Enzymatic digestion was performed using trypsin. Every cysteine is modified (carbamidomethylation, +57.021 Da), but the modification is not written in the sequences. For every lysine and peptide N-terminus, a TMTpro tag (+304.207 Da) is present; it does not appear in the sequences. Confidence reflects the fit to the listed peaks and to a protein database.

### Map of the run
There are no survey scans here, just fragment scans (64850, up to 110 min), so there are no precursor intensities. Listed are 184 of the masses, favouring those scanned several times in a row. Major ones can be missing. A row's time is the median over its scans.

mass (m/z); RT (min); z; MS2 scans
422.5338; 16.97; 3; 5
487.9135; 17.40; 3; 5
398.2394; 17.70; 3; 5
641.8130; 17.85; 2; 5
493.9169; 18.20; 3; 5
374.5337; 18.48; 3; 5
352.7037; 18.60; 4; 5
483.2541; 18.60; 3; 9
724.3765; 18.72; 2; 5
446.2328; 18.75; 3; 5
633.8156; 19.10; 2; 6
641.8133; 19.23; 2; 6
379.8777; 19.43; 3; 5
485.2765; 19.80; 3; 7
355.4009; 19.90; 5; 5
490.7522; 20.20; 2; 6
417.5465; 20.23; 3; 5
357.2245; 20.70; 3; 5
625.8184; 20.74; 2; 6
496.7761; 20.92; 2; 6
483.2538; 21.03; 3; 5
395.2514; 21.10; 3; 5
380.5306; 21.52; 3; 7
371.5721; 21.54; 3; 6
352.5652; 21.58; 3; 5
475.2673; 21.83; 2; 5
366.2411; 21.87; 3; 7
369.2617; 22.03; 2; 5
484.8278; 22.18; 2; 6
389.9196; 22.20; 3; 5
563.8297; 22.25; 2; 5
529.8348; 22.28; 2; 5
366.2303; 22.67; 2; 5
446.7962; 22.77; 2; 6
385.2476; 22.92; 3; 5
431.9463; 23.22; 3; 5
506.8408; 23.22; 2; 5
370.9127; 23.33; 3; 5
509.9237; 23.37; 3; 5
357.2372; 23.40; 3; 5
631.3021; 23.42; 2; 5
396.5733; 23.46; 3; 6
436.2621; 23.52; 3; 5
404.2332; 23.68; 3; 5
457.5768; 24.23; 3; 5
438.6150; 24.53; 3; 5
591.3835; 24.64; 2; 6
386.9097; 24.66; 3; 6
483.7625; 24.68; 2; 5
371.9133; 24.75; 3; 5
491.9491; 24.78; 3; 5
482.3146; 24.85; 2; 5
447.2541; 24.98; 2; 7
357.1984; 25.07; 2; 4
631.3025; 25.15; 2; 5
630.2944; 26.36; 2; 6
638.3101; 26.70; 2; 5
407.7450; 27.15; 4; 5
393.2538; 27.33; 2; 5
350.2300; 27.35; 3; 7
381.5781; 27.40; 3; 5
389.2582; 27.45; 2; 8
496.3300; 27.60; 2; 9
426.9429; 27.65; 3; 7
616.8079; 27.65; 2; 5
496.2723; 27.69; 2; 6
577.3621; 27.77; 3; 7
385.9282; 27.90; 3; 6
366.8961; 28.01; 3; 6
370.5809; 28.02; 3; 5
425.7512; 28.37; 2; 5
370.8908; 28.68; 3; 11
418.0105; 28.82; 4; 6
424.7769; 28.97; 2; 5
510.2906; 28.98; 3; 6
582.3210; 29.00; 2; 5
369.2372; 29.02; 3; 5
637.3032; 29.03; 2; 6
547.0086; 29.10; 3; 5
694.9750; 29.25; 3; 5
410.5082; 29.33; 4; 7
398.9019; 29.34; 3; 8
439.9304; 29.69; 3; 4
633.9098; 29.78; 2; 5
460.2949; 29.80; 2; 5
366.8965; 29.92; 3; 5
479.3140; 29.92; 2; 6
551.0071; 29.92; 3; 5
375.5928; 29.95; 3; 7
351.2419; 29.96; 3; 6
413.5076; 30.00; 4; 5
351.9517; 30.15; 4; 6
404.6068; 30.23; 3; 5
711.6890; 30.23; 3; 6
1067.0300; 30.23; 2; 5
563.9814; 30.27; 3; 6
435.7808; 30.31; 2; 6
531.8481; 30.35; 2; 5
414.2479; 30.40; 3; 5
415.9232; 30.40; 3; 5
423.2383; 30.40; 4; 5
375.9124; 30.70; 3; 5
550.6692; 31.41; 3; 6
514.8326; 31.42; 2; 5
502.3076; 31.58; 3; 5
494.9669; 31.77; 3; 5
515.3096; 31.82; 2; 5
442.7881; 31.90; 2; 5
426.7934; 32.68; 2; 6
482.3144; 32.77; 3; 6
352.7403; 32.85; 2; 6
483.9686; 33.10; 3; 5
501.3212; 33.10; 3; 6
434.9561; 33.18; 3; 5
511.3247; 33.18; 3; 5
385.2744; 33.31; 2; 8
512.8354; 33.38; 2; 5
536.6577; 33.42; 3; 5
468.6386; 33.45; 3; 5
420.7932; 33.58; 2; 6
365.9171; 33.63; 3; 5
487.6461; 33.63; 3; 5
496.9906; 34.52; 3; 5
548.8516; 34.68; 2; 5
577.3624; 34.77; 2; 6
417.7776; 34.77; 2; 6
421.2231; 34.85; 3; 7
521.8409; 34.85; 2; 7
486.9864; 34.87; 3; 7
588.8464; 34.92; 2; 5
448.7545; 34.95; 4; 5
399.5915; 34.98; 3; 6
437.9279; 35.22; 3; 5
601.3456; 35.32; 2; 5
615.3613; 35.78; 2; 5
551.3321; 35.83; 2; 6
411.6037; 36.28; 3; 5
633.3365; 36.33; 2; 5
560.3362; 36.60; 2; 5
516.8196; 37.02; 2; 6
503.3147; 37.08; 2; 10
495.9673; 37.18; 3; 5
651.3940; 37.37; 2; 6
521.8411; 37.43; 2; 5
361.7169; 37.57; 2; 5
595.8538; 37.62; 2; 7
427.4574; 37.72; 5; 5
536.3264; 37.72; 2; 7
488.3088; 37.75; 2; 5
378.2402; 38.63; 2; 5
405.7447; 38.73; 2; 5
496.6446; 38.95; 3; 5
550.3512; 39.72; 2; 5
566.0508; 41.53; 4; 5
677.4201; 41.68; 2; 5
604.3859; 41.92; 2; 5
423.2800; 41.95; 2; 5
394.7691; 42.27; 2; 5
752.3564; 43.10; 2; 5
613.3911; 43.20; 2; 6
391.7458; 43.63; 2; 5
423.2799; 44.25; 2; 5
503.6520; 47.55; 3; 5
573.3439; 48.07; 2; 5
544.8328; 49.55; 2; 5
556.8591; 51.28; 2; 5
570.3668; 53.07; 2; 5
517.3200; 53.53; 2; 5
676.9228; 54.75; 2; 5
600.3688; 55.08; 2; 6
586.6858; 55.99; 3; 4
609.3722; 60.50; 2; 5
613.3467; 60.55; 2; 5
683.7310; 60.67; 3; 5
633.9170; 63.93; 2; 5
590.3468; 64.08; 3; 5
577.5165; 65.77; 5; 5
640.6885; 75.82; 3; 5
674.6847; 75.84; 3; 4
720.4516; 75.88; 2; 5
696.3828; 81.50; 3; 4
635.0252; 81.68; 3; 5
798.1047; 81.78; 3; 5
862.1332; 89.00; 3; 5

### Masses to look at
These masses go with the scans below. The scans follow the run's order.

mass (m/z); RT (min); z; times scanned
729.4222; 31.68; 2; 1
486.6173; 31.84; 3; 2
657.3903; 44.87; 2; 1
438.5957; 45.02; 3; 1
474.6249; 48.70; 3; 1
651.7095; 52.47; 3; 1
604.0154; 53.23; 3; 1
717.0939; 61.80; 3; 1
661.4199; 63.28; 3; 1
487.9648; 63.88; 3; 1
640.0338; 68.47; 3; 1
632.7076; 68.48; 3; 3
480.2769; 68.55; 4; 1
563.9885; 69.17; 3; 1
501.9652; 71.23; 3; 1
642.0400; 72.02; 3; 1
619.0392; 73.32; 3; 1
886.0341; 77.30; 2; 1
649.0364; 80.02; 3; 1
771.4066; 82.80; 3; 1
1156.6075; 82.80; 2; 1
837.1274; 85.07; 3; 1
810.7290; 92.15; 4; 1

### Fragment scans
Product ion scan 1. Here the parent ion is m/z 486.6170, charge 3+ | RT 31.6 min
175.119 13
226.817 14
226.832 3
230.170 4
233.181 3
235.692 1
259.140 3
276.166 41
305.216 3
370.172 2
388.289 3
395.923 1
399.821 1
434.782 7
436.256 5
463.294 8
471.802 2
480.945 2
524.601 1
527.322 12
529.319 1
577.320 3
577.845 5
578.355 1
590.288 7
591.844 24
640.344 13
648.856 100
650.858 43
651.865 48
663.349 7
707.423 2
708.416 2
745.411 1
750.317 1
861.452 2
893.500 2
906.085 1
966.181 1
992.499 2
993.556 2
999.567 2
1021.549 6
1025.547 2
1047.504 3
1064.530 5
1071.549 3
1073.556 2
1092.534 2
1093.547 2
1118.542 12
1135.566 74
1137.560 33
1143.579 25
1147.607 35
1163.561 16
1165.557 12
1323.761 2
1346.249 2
Ranked matches:
1. MKGQETR - 99%
Matched peaks:
- y1, 175.119
- y2, 276.166
- y5, 590.288
- b1, 436.256
- b2^2, 434.782
- b3^2, 463.294
- b4^2, 527.322
- b5^2, 591.844
- y2-NH3, 259.140
- parent-NH3^3, 480.945
- whole tag, 305.216

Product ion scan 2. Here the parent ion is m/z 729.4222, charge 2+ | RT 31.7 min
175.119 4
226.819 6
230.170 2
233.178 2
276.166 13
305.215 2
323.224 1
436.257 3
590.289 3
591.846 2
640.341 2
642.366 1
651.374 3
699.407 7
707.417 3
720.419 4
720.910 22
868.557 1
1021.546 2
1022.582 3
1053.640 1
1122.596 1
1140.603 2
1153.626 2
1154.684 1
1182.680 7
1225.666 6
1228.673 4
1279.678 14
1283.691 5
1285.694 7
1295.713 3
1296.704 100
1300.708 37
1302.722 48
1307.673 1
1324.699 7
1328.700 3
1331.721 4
Same neutral mass as scan 1, in a different charge state and at about the same time. Shared peaks include that scan's b1, b5^2, y1, y2 and y5.
Ranked matches:
1. MKGQETR - 99%
Matched peaks:
- y1, 175.119
- y2, 276.166
- y5, 590.289
- y6, 1022.582
- b1, 436.257
- b2, 868.557
- b4, 1053.640
- b5, 1182.680
- b5^2, 591.846
- b6^2, 642.366
- a5, 1154.684
- parent-H2O^2, 720.419
- parent-NH3^2, 720.910
- whole tag, 305.215

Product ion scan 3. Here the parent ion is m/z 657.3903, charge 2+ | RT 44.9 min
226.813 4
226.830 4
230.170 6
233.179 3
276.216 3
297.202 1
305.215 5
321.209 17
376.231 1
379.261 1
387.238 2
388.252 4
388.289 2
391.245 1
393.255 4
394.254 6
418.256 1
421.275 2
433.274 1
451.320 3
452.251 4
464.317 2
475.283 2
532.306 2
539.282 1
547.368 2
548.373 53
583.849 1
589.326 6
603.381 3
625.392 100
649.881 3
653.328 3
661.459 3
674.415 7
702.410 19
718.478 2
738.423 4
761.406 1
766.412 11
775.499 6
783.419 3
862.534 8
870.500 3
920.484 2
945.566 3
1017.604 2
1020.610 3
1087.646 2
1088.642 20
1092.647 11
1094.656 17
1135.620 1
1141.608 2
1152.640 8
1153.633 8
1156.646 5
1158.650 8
Ranked matches:
1. M(+15.99)SGGLPK - 99%
Matched peaks:
- y1, 451.320
- y2, 548.373
- y3, 661.459
- y4, 718.478
- y5, 775.499
- y5^2, 388.252
- y6, 862.534
- b1, 452.251
- b2, 539.282
- b4, 653.328
- b5, 766.412
- b2-CH4SO, 475.283
- b3-CH4SO, 532.306
- b4-CH4SO, 589.326
- b5-CH4SO, 702.410
- parent-CH4SO^2, 625.392
- whole tag, 305.215

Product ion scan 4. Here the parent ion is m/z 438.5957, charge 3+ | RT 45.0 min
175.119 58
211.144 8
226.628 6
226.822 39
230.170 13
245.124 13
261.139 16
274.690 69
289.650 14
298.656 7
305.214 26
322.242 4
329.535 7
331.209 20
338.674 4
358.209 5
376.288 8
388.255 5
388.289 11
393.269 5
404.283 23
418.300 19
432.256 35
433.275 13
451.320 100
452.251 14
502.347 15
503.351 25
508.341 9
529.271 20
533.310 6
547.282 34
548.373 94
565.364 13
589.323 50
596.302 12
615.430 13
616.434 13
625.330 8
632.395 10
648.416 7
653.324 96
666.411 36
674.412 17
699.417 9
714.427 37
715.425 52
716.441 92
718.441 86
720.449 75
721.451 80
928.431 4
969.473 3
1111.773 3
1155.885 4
Same neutral mass as scan 3, in a different charge state and at about the same time. Recurring here: scan 3's b1, b4, y1, y2 and y5^2.
Ranked matches:
1. M(+15.99)SGGLPK - 99%
Matched peaks:
- y1, 451.320
- y2, 548.373
- y2^2, 274.690
- y5^2, 388.255
- b1, 452.251
- b3, 596.302
- b4, 653.324
- b4-CH4SO, 589.323
- a4, 625.330
- whole tag, 305.214

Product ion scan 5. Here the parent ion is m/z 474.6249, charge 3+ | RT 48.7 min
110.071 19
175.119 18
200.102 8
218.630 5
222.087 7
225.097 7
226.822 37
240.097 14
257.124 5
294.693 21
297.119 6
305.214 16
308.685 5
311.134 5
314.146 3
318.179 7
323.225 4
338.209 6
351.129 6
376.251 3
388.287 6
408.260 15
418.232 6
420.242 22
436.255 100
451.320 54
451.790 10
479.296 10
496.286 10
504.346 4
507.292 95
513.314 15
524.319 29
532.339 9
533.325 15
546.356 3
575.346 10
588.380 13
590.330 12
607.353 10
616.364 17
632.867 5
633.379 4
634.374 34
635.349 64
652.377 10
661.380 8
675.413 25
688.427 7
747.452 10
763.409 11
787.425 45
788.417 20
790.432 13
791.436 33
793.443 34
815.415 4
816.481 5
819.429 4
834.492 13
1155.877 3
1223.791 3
Ranked matches:
1. DITLSHK - 99%
Matched peaks:
- y1, 451.320
- y2, 588.380
- y2^2, 294.693
- y3, 675.413
- y3^2, 338.209
- b1, 420.242
- b2, 533.325
- b3, 634.374
- b4, 747.452
- b5, 834.492
- b3-H2O, 616.364
- b5-H2O, 816.481
- Imm-H, 110.071
- whole tag, 305.214

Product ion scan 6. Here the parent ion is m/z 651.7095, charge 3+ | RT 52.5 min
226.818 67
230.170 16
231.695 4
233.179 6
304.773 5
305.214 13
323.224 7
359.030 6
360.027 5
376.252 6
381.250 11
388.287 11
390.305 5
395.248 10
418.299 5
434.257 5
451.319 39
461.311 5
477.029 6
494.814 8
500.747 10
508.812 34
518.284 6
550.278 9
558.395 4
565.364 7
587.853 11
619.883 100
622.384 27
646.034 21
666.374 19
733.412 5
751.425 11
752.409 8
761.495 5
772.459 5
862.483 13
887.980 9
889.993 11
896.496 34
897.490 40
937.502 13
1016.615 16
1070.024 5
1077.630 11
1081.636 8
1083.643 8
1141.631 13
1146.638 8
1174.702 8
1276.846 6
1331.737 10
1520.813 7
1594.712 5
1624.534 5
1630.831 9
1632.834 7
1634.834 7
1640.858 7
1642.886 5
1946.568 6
Ranked matches:
1. RISQVQWEGNK - 99%
Matched peaks:
- y1, 451.319
- y2, 565.364
- y3, 622.384
- y4, 751.425
- y5, 937.502
- b1, 461.311
- b4^2, 395.248
- b6, 1016.615
- b6^2, 508.812
- b8, 1331.737
- b8^2, 666.374
- y4-H2O, 733.412
- b4-NH3, 772.459
- parent-NH3^3, 646.034
- whole tag, 305.214

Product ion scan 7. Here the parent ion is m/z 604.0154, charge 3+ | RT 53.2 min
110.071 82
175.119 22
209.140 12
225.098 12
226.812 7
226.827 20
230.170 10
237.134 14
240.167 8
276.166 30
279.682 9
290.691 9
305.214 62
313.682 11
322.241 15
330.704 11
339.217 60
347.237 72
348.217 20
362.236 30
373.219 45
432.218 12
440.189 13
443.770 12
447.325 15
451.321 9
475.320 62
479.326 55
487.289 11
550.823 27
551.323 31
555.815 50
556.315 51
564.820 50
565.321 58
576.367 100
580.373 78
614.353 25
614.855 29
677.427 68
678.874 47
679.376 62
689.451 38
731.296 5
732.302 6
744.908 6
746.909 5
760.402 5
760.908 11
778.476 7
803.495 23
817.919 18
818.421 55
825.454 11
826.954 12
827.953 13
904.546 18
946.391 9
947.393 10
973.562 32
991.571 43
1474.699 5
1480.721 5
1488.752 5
Ranked matches: unassigned

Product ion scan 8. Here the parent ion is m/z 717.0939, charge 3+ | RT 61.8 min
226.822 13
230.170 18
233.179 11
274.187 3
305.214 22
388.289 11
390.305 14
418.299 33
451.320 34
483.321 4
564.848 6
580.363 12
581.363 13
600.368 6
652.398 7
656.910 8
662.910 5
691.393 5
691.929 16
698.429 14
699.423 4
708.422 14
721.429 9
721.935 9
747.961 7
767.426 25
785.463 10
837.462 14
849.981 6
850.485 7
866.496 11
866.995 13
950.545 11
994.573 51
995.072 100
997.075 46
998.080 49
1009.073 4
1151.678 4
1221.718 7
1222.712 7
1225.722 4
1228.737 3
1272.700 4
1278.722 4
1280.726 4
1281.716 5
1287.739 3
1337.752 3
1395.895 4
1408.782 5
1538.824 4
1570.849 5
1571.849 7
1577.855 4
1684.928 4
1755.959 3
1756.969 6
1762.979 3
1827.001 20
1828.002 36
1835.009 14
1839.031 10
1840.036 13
Ranked matches:
1. IYADKLEQEK - 99%
Matched peaks:
- y1, 451.320
- y2, 580.363
- y3, 708.422
- y4, 837.462
- y5, 950.545
- y6^2, 691.929
- y9^2, 866.496
- b1, 418.299
- b2, 581.363
- b3, 652.398
- b4, 767.426
- b5^2, 600.368
- b6^2, 656.910
- b7^2, 721.429
- b8^2, 785.463
- b9^2, 849.981
- y3-NH3, 691.393
- a1, 390.305
- whole tag, 305.214
- b7^2 13C, 721.935
- b9^2 13C, 850.485
- y9^2 13C, 866.995

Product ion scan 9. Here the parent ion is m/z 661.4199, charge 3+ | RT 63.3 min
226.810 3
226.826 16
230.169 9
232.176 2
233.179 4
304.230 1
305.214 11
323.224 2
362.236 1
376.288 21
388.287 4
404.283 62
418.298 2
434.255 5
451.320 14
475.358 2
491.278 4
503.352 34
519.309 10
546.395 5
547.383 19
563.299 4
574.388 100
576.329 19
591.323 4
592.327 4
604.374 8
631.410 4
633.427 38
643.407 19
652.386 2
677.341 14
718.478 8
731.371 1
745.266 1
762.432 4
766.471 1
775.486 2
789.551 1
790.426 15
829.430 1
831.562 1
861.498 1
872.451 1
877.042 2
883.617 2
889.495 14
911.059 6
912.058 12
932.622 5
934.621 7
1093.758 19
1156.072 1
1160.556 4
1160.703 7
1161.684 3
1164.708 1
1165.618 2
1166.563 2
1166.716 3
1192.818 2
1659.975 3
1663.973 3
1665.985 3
Ranked matches:
1. EENLVPLKK - 99%
Matched peaks:
- y1, 451.320
- y2, 883.617
- y4, 1093.758
- y4^2, 547.383
- y5, 1192.818
- b1, 434.255
- b2, 563.299
- b3, 677.341
- b4, 790.426
- b5, 889.495
- b8^2, 766.471
- a4, 762.432
- a5, 861.498
- whole tag, 305.214

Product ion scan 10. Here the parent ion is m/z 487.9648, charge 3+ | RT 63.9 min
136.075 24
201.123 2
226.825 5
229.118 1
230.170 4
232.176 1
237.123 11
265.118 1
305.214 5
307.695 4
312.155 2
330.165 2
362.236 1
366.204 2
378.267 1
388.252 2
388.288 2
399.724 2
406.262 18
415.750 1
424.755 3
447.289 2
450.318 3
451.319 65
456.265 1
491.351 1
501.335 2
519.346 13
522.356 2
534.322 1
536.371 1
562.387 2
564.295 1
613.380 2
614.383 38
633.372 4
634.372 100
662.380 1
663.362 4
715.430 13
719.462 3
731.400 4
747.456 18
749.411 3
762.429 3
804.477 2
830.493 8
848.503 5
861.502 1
Ranked matches:
1. TIDITYK - 99%
Matched peaks:
- y1, 451.319
- y2, 614.383
- y2^2, 307.695
- y3, 715.430
- b1, 406.262
- b2, 519.346
- b3, 634.372
- b4, 747.456
- b5, 848.503
- b2-H2O, 501.335
- b5-H2O, 830.493
- a1, 378.267
- a2, 491.351
- a4, 719.462
- internal ID-CO, 201.123
- internal ID, 229.118
- internal TY-CO, 237.123
- internal TY, 265.118
- internal DIT-H2O, 312.155
- internal DIT, 330.165
- Imm-Y, 136.075
- whole tag, 305.214

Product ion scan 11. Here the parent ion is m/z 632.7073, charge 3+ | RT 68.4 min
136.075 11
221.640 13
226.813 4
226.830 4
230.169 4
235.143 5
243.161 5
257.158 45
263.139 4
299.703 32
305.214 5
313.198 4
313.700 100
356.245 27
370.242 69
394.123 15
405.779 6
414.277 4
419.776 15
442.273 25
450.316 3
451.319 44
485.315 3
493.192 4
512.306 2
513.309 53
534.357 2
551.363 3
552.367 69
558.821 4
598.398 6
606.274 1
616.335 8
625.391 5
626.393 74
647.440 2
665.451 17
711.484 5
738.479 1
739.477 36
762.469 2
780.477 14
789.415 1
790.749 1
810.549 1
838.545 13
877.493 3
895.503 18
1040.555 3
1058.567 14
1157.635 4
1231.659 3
Ranked matches:
1. HALIVYDDLTK - 99%
Matched peaks:
- y1, 451.319
- y2, 552.367
- y3, 665.451
- y4, 780.477
- y5, 895.503
- y6, 1058.567
- y7, 1157.635
- b1, 442.273
- b1^2, 221.640
- b2, 513.309
- b2^2, 257.158
- b3, 626.393
- b3^2, 313.700
- b4, 739.477
- b4^2, 370.242
- b5, 838.545
- b5^2, 419.776
- b7^2, 558.821
- b8, 1231.659
- b8^2, 616.335
- y2-H2O, 534.357
- y3-H2O, 647.440
- y4-H2O, 762.469
- y5-H2O, 877.493
- y6-H2O, 1040.555
- a1, 414.277
- a2, 485.315
- a3, 598.398
- a4, 711.484
- a5, 810.549
- internal VY-CO, 235.143
- internal VY, 263.139
- internal YDD, 394.123
- internal VYDD, 493.192
- Imm-Y, 136.075
- whole tag, 305.214

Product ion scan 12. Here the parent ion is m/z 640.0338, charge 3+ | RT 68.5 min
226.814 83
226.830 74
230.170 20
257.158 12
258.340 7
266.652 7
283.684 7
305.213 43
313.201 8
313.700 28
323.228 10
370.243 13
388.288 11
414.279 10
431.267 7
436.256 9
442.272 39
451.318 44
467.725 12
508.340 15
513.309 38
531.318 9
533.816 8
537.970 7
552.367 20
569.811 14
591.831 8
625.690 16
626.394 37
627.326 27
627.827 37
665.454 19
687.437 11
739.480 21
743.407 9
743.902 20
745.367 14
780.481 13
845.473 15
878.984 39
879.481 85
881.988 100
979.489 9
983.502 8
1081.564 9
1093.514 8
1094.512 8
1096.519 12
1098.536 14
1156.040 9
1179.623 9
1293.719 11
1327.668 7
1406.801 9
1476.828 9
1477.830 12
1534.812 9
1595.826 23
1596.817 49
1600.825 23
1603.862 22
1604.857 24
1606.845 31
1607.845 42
Relative to scan 11, the neutral mass is about 21.98 Da heavier. The peaks in common include scan 11's b3, b3^2, b4, b4^2, y1, y2, y3 and y4. Shifted by that mass, divided by the ion's charge: scan 11's b7^2 to 569.811, b8^2 to 627.326, y7 to 1179.623.
Ranked matches:
1. HALIVYDDLTK + a sodium ion in place of a proton (+21.982 Da) (site open) - 90%
Matched peaks:
- y1, 451.318
- y2, 552.367
- y3, 665.454
- y4, 780.481
- y7, 1179.623
- y10, 1476.828
- b1, 442.272
- b2, 513.309
- b2^2, 257.158
- b3, 626.394
- b3^2, 313.700
- b4, 739.480
- b4^2, 370.243
- b7^2, 569.811
- b8^2, 627.326
- a1, 414.279
- whole tag, 305.213
- b8^2 13C, 627.827
- y10 13C, 1477.830

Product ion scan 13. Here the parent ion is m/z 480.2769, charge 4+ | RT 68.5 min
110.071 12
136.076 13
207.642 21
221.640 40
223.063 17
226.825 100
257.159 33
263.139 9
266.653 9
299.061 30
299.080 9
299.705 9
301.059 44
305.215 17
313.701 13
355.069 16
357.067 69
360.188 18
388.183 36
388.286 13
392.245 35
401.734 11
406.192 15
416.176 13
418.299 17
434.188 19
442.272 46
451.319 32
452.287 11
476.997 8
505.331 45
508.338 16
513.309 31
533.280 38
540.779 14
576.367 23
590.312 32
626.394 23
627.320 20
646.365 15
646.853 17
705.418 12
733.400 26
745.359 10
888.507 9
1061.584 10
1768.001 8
Same neutral mass as scan 12, in a different charge state and at about the same time. A modification may sit on another residue here, which would move the fragments between the two sites. The peaks in common include that scan's b1, b2, b2^2, b3, b3^2, b8^2 and y1.
Ranked matches:
1. HALIVYDDLTK + a sodium ion in place of a proton (+21.982 Da) (site open) - 90%
Matched peaks:
- y1, 451.319
- y4^2, 401.734
- y6^2, 540.779
- y7^2, 590.312
- y8^2, 646.853
- b1, 442.272
- b1^2, 221.640
- b2, 513.309
- b2^2, 257.159
- b3, 626.394
- b3^2, 313.701
- b8^2, 627.320
- Imm-H, 110.071
- Imm-Y, 136.076
- whole tag, 305.215

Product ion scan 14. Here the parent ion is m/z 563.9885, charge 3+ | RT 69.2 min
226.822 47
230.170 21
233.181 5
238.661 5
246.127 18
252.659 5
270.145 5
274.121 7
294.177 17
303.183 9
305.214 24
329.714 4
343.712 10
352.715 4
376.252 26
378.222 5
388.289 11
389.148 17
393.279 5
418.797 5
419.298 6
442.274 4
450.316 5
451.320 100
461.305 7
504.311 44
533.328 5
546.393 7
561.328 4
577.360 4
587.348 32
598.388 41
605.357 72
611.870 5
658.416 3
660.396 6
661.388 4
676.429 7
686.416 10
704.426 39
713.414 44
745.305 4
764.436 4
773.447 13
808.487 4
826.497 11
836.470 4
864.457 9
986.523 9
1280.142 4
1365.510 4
Ranked matches:
1. AQTVCLDFK - 99%
Matched peaks:
- y1, 451.320
- y2, 598.388
- y3, 713.414
- y4, 826.497
- y5, 986.523
- b1, 376.252
- b2, 504.311
- b3, 605.357
- b4, 704.426
- b5, 864.457
- y4-H2O, 808.487
- b3-H2O, 587.348
- b4-H2O, 686.416
- a3, 577.360
- a4, 676.429
- internal CL-CO, 246.127
- internal CL, 274.121
- internal CLD, 389.148
- whole tag, 305.214

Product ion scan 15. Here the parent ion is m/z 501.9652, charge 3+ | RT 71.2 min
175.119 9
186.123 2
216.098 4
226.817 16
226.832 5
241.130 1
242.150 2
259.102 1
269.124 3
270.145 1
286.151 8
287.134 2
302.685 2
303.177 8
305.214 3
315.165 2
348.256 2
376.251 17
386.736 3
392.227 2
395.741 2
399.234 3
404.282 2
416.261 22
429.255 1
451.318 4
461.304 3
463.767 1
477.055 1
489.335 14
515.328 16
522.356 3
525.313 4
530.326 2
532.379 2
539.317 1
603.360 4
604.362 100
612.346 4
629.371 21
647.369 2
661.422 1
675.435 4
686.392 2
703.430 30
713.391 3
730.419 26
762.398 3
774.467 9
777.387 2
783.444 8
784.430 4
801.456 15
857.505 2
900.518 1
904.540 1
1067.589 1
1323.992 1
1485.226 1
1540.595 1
Ranked matches:
1. ALDVATNVLQR - 99%
Matched peaks:
- y1, 175.119
- y2, 303.177
- y3, 416.261
- y4, 515.328
- y5, 629.371
- y6, 730.419
- y7, 801.456
- y8, 900.518
- b1, 376.251
- b2, 489.335
- b3, 604.362
- b4, 703.430
- b5, 774.467
- y2-NH3, 286.151
- y3-NH3, 399.234
- y5-NH3, 612.346
- y6-NH3, 713.391
- y7-H2O, 783.444
- y7-NH3, 784.430
- y7-H2O^2, 392.227
- b6-H2O, 857.505
- a1, 348.256
- a4, 675.435
- internal TN, 216.098
- internal LQ, 242.150
- internal ATN-H2O, 269.124
- internal ATN, 287.134
- internal TNV, 315.165
- whole tag, 305.214

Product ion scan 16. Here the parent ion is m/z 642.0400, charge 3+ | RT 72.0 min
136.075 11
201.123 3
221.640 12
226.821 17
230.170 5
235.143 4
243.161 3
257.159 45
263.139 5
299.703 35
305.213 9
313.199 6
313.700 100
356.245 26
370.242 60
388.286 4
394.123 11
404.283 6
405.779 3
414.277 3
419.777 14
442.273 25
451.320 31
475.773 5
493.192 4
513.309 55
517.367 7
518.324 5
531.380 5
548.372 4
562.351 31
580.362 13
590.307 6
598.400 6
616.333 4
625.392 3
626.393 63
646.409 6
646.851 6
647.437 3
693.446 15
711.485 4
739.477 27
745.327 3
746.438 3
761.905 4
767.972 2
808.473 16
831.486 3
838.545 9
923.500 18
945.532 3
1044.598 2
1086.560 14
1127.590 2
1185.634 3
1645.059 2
Relative to scan 11, this peptide measures about 28.00 Da heavier. The peaks in common include scan 11's b3, b3^2, b4, b4^2, b5, b5^2, b8^2 and y1. Moved by the same mass: that scan's y2 to 580.362, y3 to 693.446, y4 to 808.473, y5 to 923.500, y6 to 1086.560.
Ranked matches:
1. HALIVYDDLT(+27.99)K - 90%
Matched peaks:
- y1, 451.320
- y2, 580.362
- y3, 693.446
- y4, 808.473
- y5, 923.500
- y6, 1086.560
- y7, 1185.634
- b1, 442.273
- b1^2, 221.640
- b2, 513.309
- b2^2, 257.159
- b3, 626.393
- b3^2, 313.700
- b4, 739.477
- b4^2, 370.242
- b5, 838.545
- b5^2, 419.777
- b8^2, 616.333
- y2-H2O, 562.351
- a1, 414.277
- a3, 598.400
- a4, 711.485
- internal VY-CO, 235.143
- internal VY, 263.139
- internal YDD, 394.123
- internal VYDD, 493.192
- Imm-Y, 136.075
- whole tag, 305.213

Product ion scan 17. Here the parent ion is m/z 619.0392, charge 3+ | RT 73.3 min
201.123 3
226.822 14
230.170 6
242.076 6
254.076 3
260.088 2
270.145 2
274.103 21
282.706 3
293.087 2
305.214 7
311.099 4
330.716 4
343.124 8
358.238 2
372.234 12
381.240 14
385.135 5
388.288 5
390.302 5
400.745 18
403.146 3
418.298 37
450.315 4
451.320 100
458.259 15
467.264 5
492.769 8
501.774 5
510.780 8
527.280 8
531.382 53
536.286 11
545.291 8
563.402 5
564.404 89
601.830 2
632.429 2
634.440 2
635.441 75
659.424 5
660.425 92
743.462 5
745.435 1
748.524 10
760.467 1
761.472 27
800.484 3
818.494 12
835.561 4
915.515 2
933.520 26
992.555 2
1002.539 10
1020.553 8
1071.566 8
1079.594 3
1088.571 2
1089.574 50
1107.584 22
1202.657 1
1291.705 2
Ranked matches:
1. IIETGDSSLALK - 99%
Matched peaks:
- y1, 451.320
- y2, 564.404
- y2^2, 282.706
- y3, 635.441
- y4, 748.524
- y5, 835.561
- b1, 418.298
- b2, 531.382
- b3, 660.425
- b4, 761.472
- b5, 818.494
- b6, 933.520
- b7, 1020.553
- b8, 1107.584
- b10, 1291.705
- b4-H2O, 743.462
- b5-H2O, 800.484
- b6-H2O, 915.515
- b7-H2O, 1002.539
- b8-H2O, 1089.574
- b9-H2O, 1202.657
- a1, 390.302
- a3, 632.429
- a7, 992.555
- a8, 1079.594
- internal SL, 201.123
- internal GDS-H2O, 242.076
- internal GDS, 260.088
- internal TGD, 274.103
- internal ETGD, 403.146
- whole tag, 305.214

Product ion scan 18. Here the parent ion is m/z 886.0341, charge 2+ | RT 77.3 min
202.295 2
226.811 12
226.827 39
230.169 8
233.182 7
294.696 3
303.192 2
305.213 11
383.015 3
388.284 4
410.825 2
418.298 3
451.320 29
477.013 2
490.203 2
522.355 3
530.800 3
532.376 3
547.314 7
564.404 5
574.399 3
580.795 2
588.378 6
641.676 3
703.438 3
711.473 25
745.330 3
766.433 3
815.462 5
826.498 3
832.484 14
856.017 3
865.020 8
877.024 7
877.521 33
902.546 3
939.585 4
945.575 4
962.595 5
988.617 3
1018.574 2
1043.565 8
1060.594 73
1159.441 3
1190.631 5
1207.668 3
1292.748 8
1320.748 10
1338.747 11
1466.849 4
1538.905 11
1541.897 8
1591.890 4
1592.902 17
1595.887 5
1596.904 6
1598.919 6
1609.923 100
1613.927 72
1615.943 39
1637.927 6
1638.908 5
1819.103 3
Ranked matches:
1. LREELDFLK - 99%
Matched peaks:
- y1, 451.320
- y2, 564.404
- y3, 711.473
- y4, 826.498
- y5, 939.585
- b1, 418.298
- b2, 574.399
- b3, 703.438
- b4, 832.484
- b5, 945.575
- b6, 1060.594
- b6^2, 530.800
- b7, 1207.668
- b8, 1320.748
- b4-NH3, 815.462
- b6-NH3, 1043.565
- b7-NH3, 1190.631
- a8, 1292.748
- parent-H2O^2, 877.024
- parent-NH3^2, 877.521
- whole tag, 305.213

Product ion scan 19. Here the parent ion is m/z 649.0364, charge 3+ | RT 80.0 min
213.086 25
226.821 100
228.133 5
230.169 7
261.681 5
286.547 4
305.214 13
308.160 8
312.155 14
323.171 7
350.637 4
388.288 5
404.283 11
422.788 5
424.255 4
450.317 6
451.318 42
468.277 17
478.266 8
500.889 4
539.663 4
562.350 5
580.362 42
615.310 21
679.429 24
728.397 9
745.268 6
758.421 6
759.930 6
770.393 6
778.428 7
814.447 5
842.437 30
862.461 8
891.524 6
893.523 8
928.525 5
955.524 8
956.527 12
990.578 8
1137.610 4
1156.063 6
Ranked matches:
1. YM(+15.99)LNLPDVVEK - 99%
Matched peaks:
- y1, 451.318
- y2, 580.362
- y3, 679.429
- y5, 893.523
- y6, 990.578
- b1, 468.277
- b2, 615.310
- b3, 728.397
- b4, 842.437
- b5, 955.524
- y2-H2O, 562.350
- b5-CH4SO, 891.524
- a4, 814.447
- internal PD, 213.086
- internal LN, 228.133
- internal PDV, 312.155
- whole tag, 305.214

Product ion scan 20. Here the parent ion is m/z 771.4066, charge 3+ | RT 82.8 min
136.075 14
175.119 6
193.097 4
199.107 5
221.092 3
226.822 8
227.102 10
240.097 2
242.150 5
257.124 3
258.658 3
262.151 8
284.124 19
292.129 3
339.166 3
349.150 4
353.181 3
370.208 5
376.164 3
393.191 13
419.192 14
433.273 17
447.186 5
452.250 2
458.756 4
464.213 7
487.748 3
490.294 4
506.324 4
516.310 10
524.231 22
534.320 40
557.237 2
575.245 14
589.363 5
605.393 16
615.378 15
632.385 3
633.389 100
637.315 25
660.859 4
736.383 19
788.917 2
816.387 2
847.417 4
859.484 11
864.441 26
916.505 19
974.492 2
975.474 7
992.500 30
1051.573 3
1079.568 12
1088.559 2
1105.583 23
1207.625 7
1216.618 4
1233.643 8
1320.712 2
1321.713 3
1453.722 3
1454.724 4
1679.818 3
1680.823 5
Ranked matches:
1. QTVPEGYQLQQVLMMSR - 99%
Matched peaks:
- y1, 175.119
- y2, 262.151
- y3, 393.191
- y4, 524.231
- y5, 637.315
- y6, 736.383
- y7, 864.441
- y8, 992.500
- y9, 1105.583
- y10, 1233.643
- y12, 1453.722
- y14, 1679.818
- b1, 433.273
- b2, 534.320
- b3, 633.389
- b5, 859.484
- b6, 916.505
- b7, 1079.568
- b8, 1207.625
- b9, 1320.712
- y3-NH3, 376.164
- y7-NH3, 847.417
- y8-H2O, 974.492
- y8-NH3, 975.474
- y8-H2O^2, 487.748
- y9-NH3, 1088.559
- y10-NH3, 1216.618
- b2-H2O, 516.310
- b3-H2O, 615.378
- a2, 506.324
- a3, 605.393
- a7, 1051.573
- internal GY-CO, 193.097
- internal PE-CO, 199.107
- internal GY, 221.092
- internal PE, 227.102
- internal QL, 242.150
- internal QQ, 257.124
- internal PEG, 284.124
- internal YQ, 292.129
- internal GYQ, 349.150
- internal QLQ, 370.208
- internal PEGY, 447.186
- internal PEGYQ, 575.245
- Imm-Y, 136.075
- b9 13C, 1321.713
- y12 13C, 1454.724
- y14 13C, 1680.823

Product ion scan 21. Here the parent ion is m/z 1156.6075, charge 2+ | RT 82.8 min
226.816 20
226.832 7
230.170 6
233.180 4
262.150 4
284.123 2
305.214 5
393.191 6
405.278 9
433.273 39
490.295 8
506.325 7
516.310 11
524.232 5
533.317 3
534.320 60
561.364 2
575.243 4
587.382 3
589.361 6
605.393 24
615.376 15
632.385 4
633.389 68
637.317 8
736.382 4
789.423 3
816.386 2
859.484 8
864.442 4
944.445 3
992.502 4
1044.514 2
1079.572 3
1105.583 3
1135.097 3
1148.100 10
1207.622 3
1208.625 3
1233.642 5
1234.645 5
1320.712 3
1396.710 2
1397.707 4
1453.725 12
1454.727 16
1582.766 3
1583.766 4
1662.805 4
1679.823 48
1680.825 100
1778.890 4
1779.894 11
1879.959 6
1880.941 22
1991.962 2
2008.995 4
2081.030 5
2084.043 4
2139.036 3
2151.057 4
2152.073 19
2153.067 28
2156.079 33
Same neutral mass as scan 20, in a different charge state and at about the same time. Recurring here: that scan's y5, y6, y7, y8, y9, y10, y12 and y14.
Ranked matches:
1. QTVPEGYQLQQVLMMSR - 99%
Matched peaks:
- y2, 262.150
- y3, 393.191
- y4, 524.232
- y5, 637.317
- y6, 736.382
- y7, 864.442
- y8, 992.502
- y9, 1105.583
- y10, 1233.642
- y11, 1396.710
- y12, 1453.725
- y13, 1582.766
- y14, 1679.823
- y15, 1778.890
- b1, 433.273
- b2, 534.320
- b3, 633.389
- b5, 859.484
- b7, 1079.572
- b8, 1207.622
- b9, 1320.712
- y14-NH3, 1662.805
- b2-H2O, 516.310
- b3-H2O, 615.376
- a1, 405.278
- a2, 506.325
- a3, 605.393
- parent-NH3^2, 1148.100
- internal PEG, 284.123
- internal PEGYQ, 575.243
- whole tag, 305.214
- b8 13C, 1208.625
- y10 13C, 1234.645
- y11 13C, 1397.707
- y12 13C, 1454.727
- y13 13C, 1583.766

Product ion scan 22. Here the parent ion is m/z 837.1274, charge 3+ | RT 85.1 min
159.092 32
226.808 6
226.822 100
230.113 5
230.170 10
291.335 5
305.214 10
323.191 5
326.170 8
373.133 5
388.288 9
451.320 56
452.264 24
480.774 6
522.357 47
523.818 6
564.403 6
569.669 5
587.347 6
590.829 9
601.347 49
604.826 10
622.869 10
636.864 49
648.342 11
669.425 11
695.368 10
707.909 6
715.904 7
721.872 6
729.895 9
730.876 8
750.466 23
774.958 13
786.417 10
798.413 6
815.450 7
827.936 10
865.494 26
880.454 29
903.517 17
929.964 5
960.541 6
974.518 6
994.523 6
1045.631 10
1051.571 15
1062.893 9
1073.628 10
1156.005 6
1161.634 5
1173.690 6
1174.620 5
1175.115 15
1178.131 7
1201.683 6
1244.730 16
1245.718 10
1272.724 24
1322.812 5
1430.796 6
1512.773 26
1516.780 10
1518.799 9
Ranked matches:
1. RVEVDGIQAWWDLDAK - 99%
Matched peaks:
- y1, 451.320
- y2, 522.357
- y4, 750.466
- y5, 865.494
- y6, 1051.571
- b5, 903.517
- b5^2, 452.264
- b6, 960.541
- b6^2, 480.774
- b7, 1073.628
- b8, 1201.683
- b8^2, 601.347
- b9, 1272.724
- b9^2, 636.864
- b10^2, 729.895
- b12^2, 880.454
- a7, 1045.631
- a8, 1173.690
- a9, 1244.730
- Imm-W, 159.092
- whole tag, 305.214

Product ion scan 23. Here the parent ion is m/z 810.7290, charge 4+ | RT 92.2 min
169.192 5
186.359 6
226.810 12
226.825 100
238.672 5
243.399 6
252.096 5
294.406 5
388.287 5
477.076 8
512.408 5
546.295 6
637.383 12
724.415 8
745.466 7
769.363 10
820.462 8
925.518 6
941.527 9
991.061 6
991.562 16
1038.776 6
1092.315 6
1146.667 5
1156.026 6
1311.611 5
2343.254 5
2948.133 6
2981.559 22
Ranked matches:
1. YDGEPVLEKIEVPVLIISGEK - 90%
Matched peaks:
- y3, 637.383
- y4, 724.415
- b4, 769.363
- b9^2, 820.462
- b11^2, 941.527
- b12^2, 991.061

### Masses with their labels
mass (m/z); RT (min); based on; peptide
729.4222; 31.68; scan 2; MKGQETR
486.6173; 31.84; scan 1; MKGQETR
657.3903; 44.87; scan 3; M(+15.99)SGGLPK
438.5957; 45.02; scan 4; M(+15.99)SGGLPK
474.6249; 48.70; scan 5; DITLSHK
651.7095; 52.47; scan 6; RISQVQWEGNK
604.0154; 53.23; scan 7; unknown
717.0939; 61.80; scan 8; IYADKLEQEK
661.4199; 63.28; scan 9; EENLVPLKK
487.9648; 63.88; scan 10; TIDITYK
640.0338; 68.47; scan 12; HALIVYDDLTK with a sodium ion in place of a proton (+21.982 Da) (unlocalised)
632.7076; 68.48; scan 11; HALIVYDDLTK
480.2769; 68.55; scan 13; HALIVYDDLTK and a sodium ion in place of a proton (+21.982 Da), position not fixed by the fragments
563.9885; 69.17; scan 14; AQTVCLDFK
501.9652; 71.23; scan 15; ALDVATNVLQR
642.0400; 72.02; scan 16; HALIVYDDLT(+27.99)K
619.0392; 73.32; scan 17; IIETGDSSLALK
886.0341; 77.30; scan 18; LREELDFLK
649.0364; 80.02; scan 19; YM(+15.99)LNLPDVVEK
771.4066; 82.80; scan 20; QTVPEGYQLQQVLMMSR
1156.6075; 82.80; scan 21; QTVPEGYQLQQVLMMSR
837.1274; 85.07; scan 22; RVEVDGIQAWWDLDAK
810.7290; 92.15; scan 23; YDGEPVLEKIEVPVLIISGEK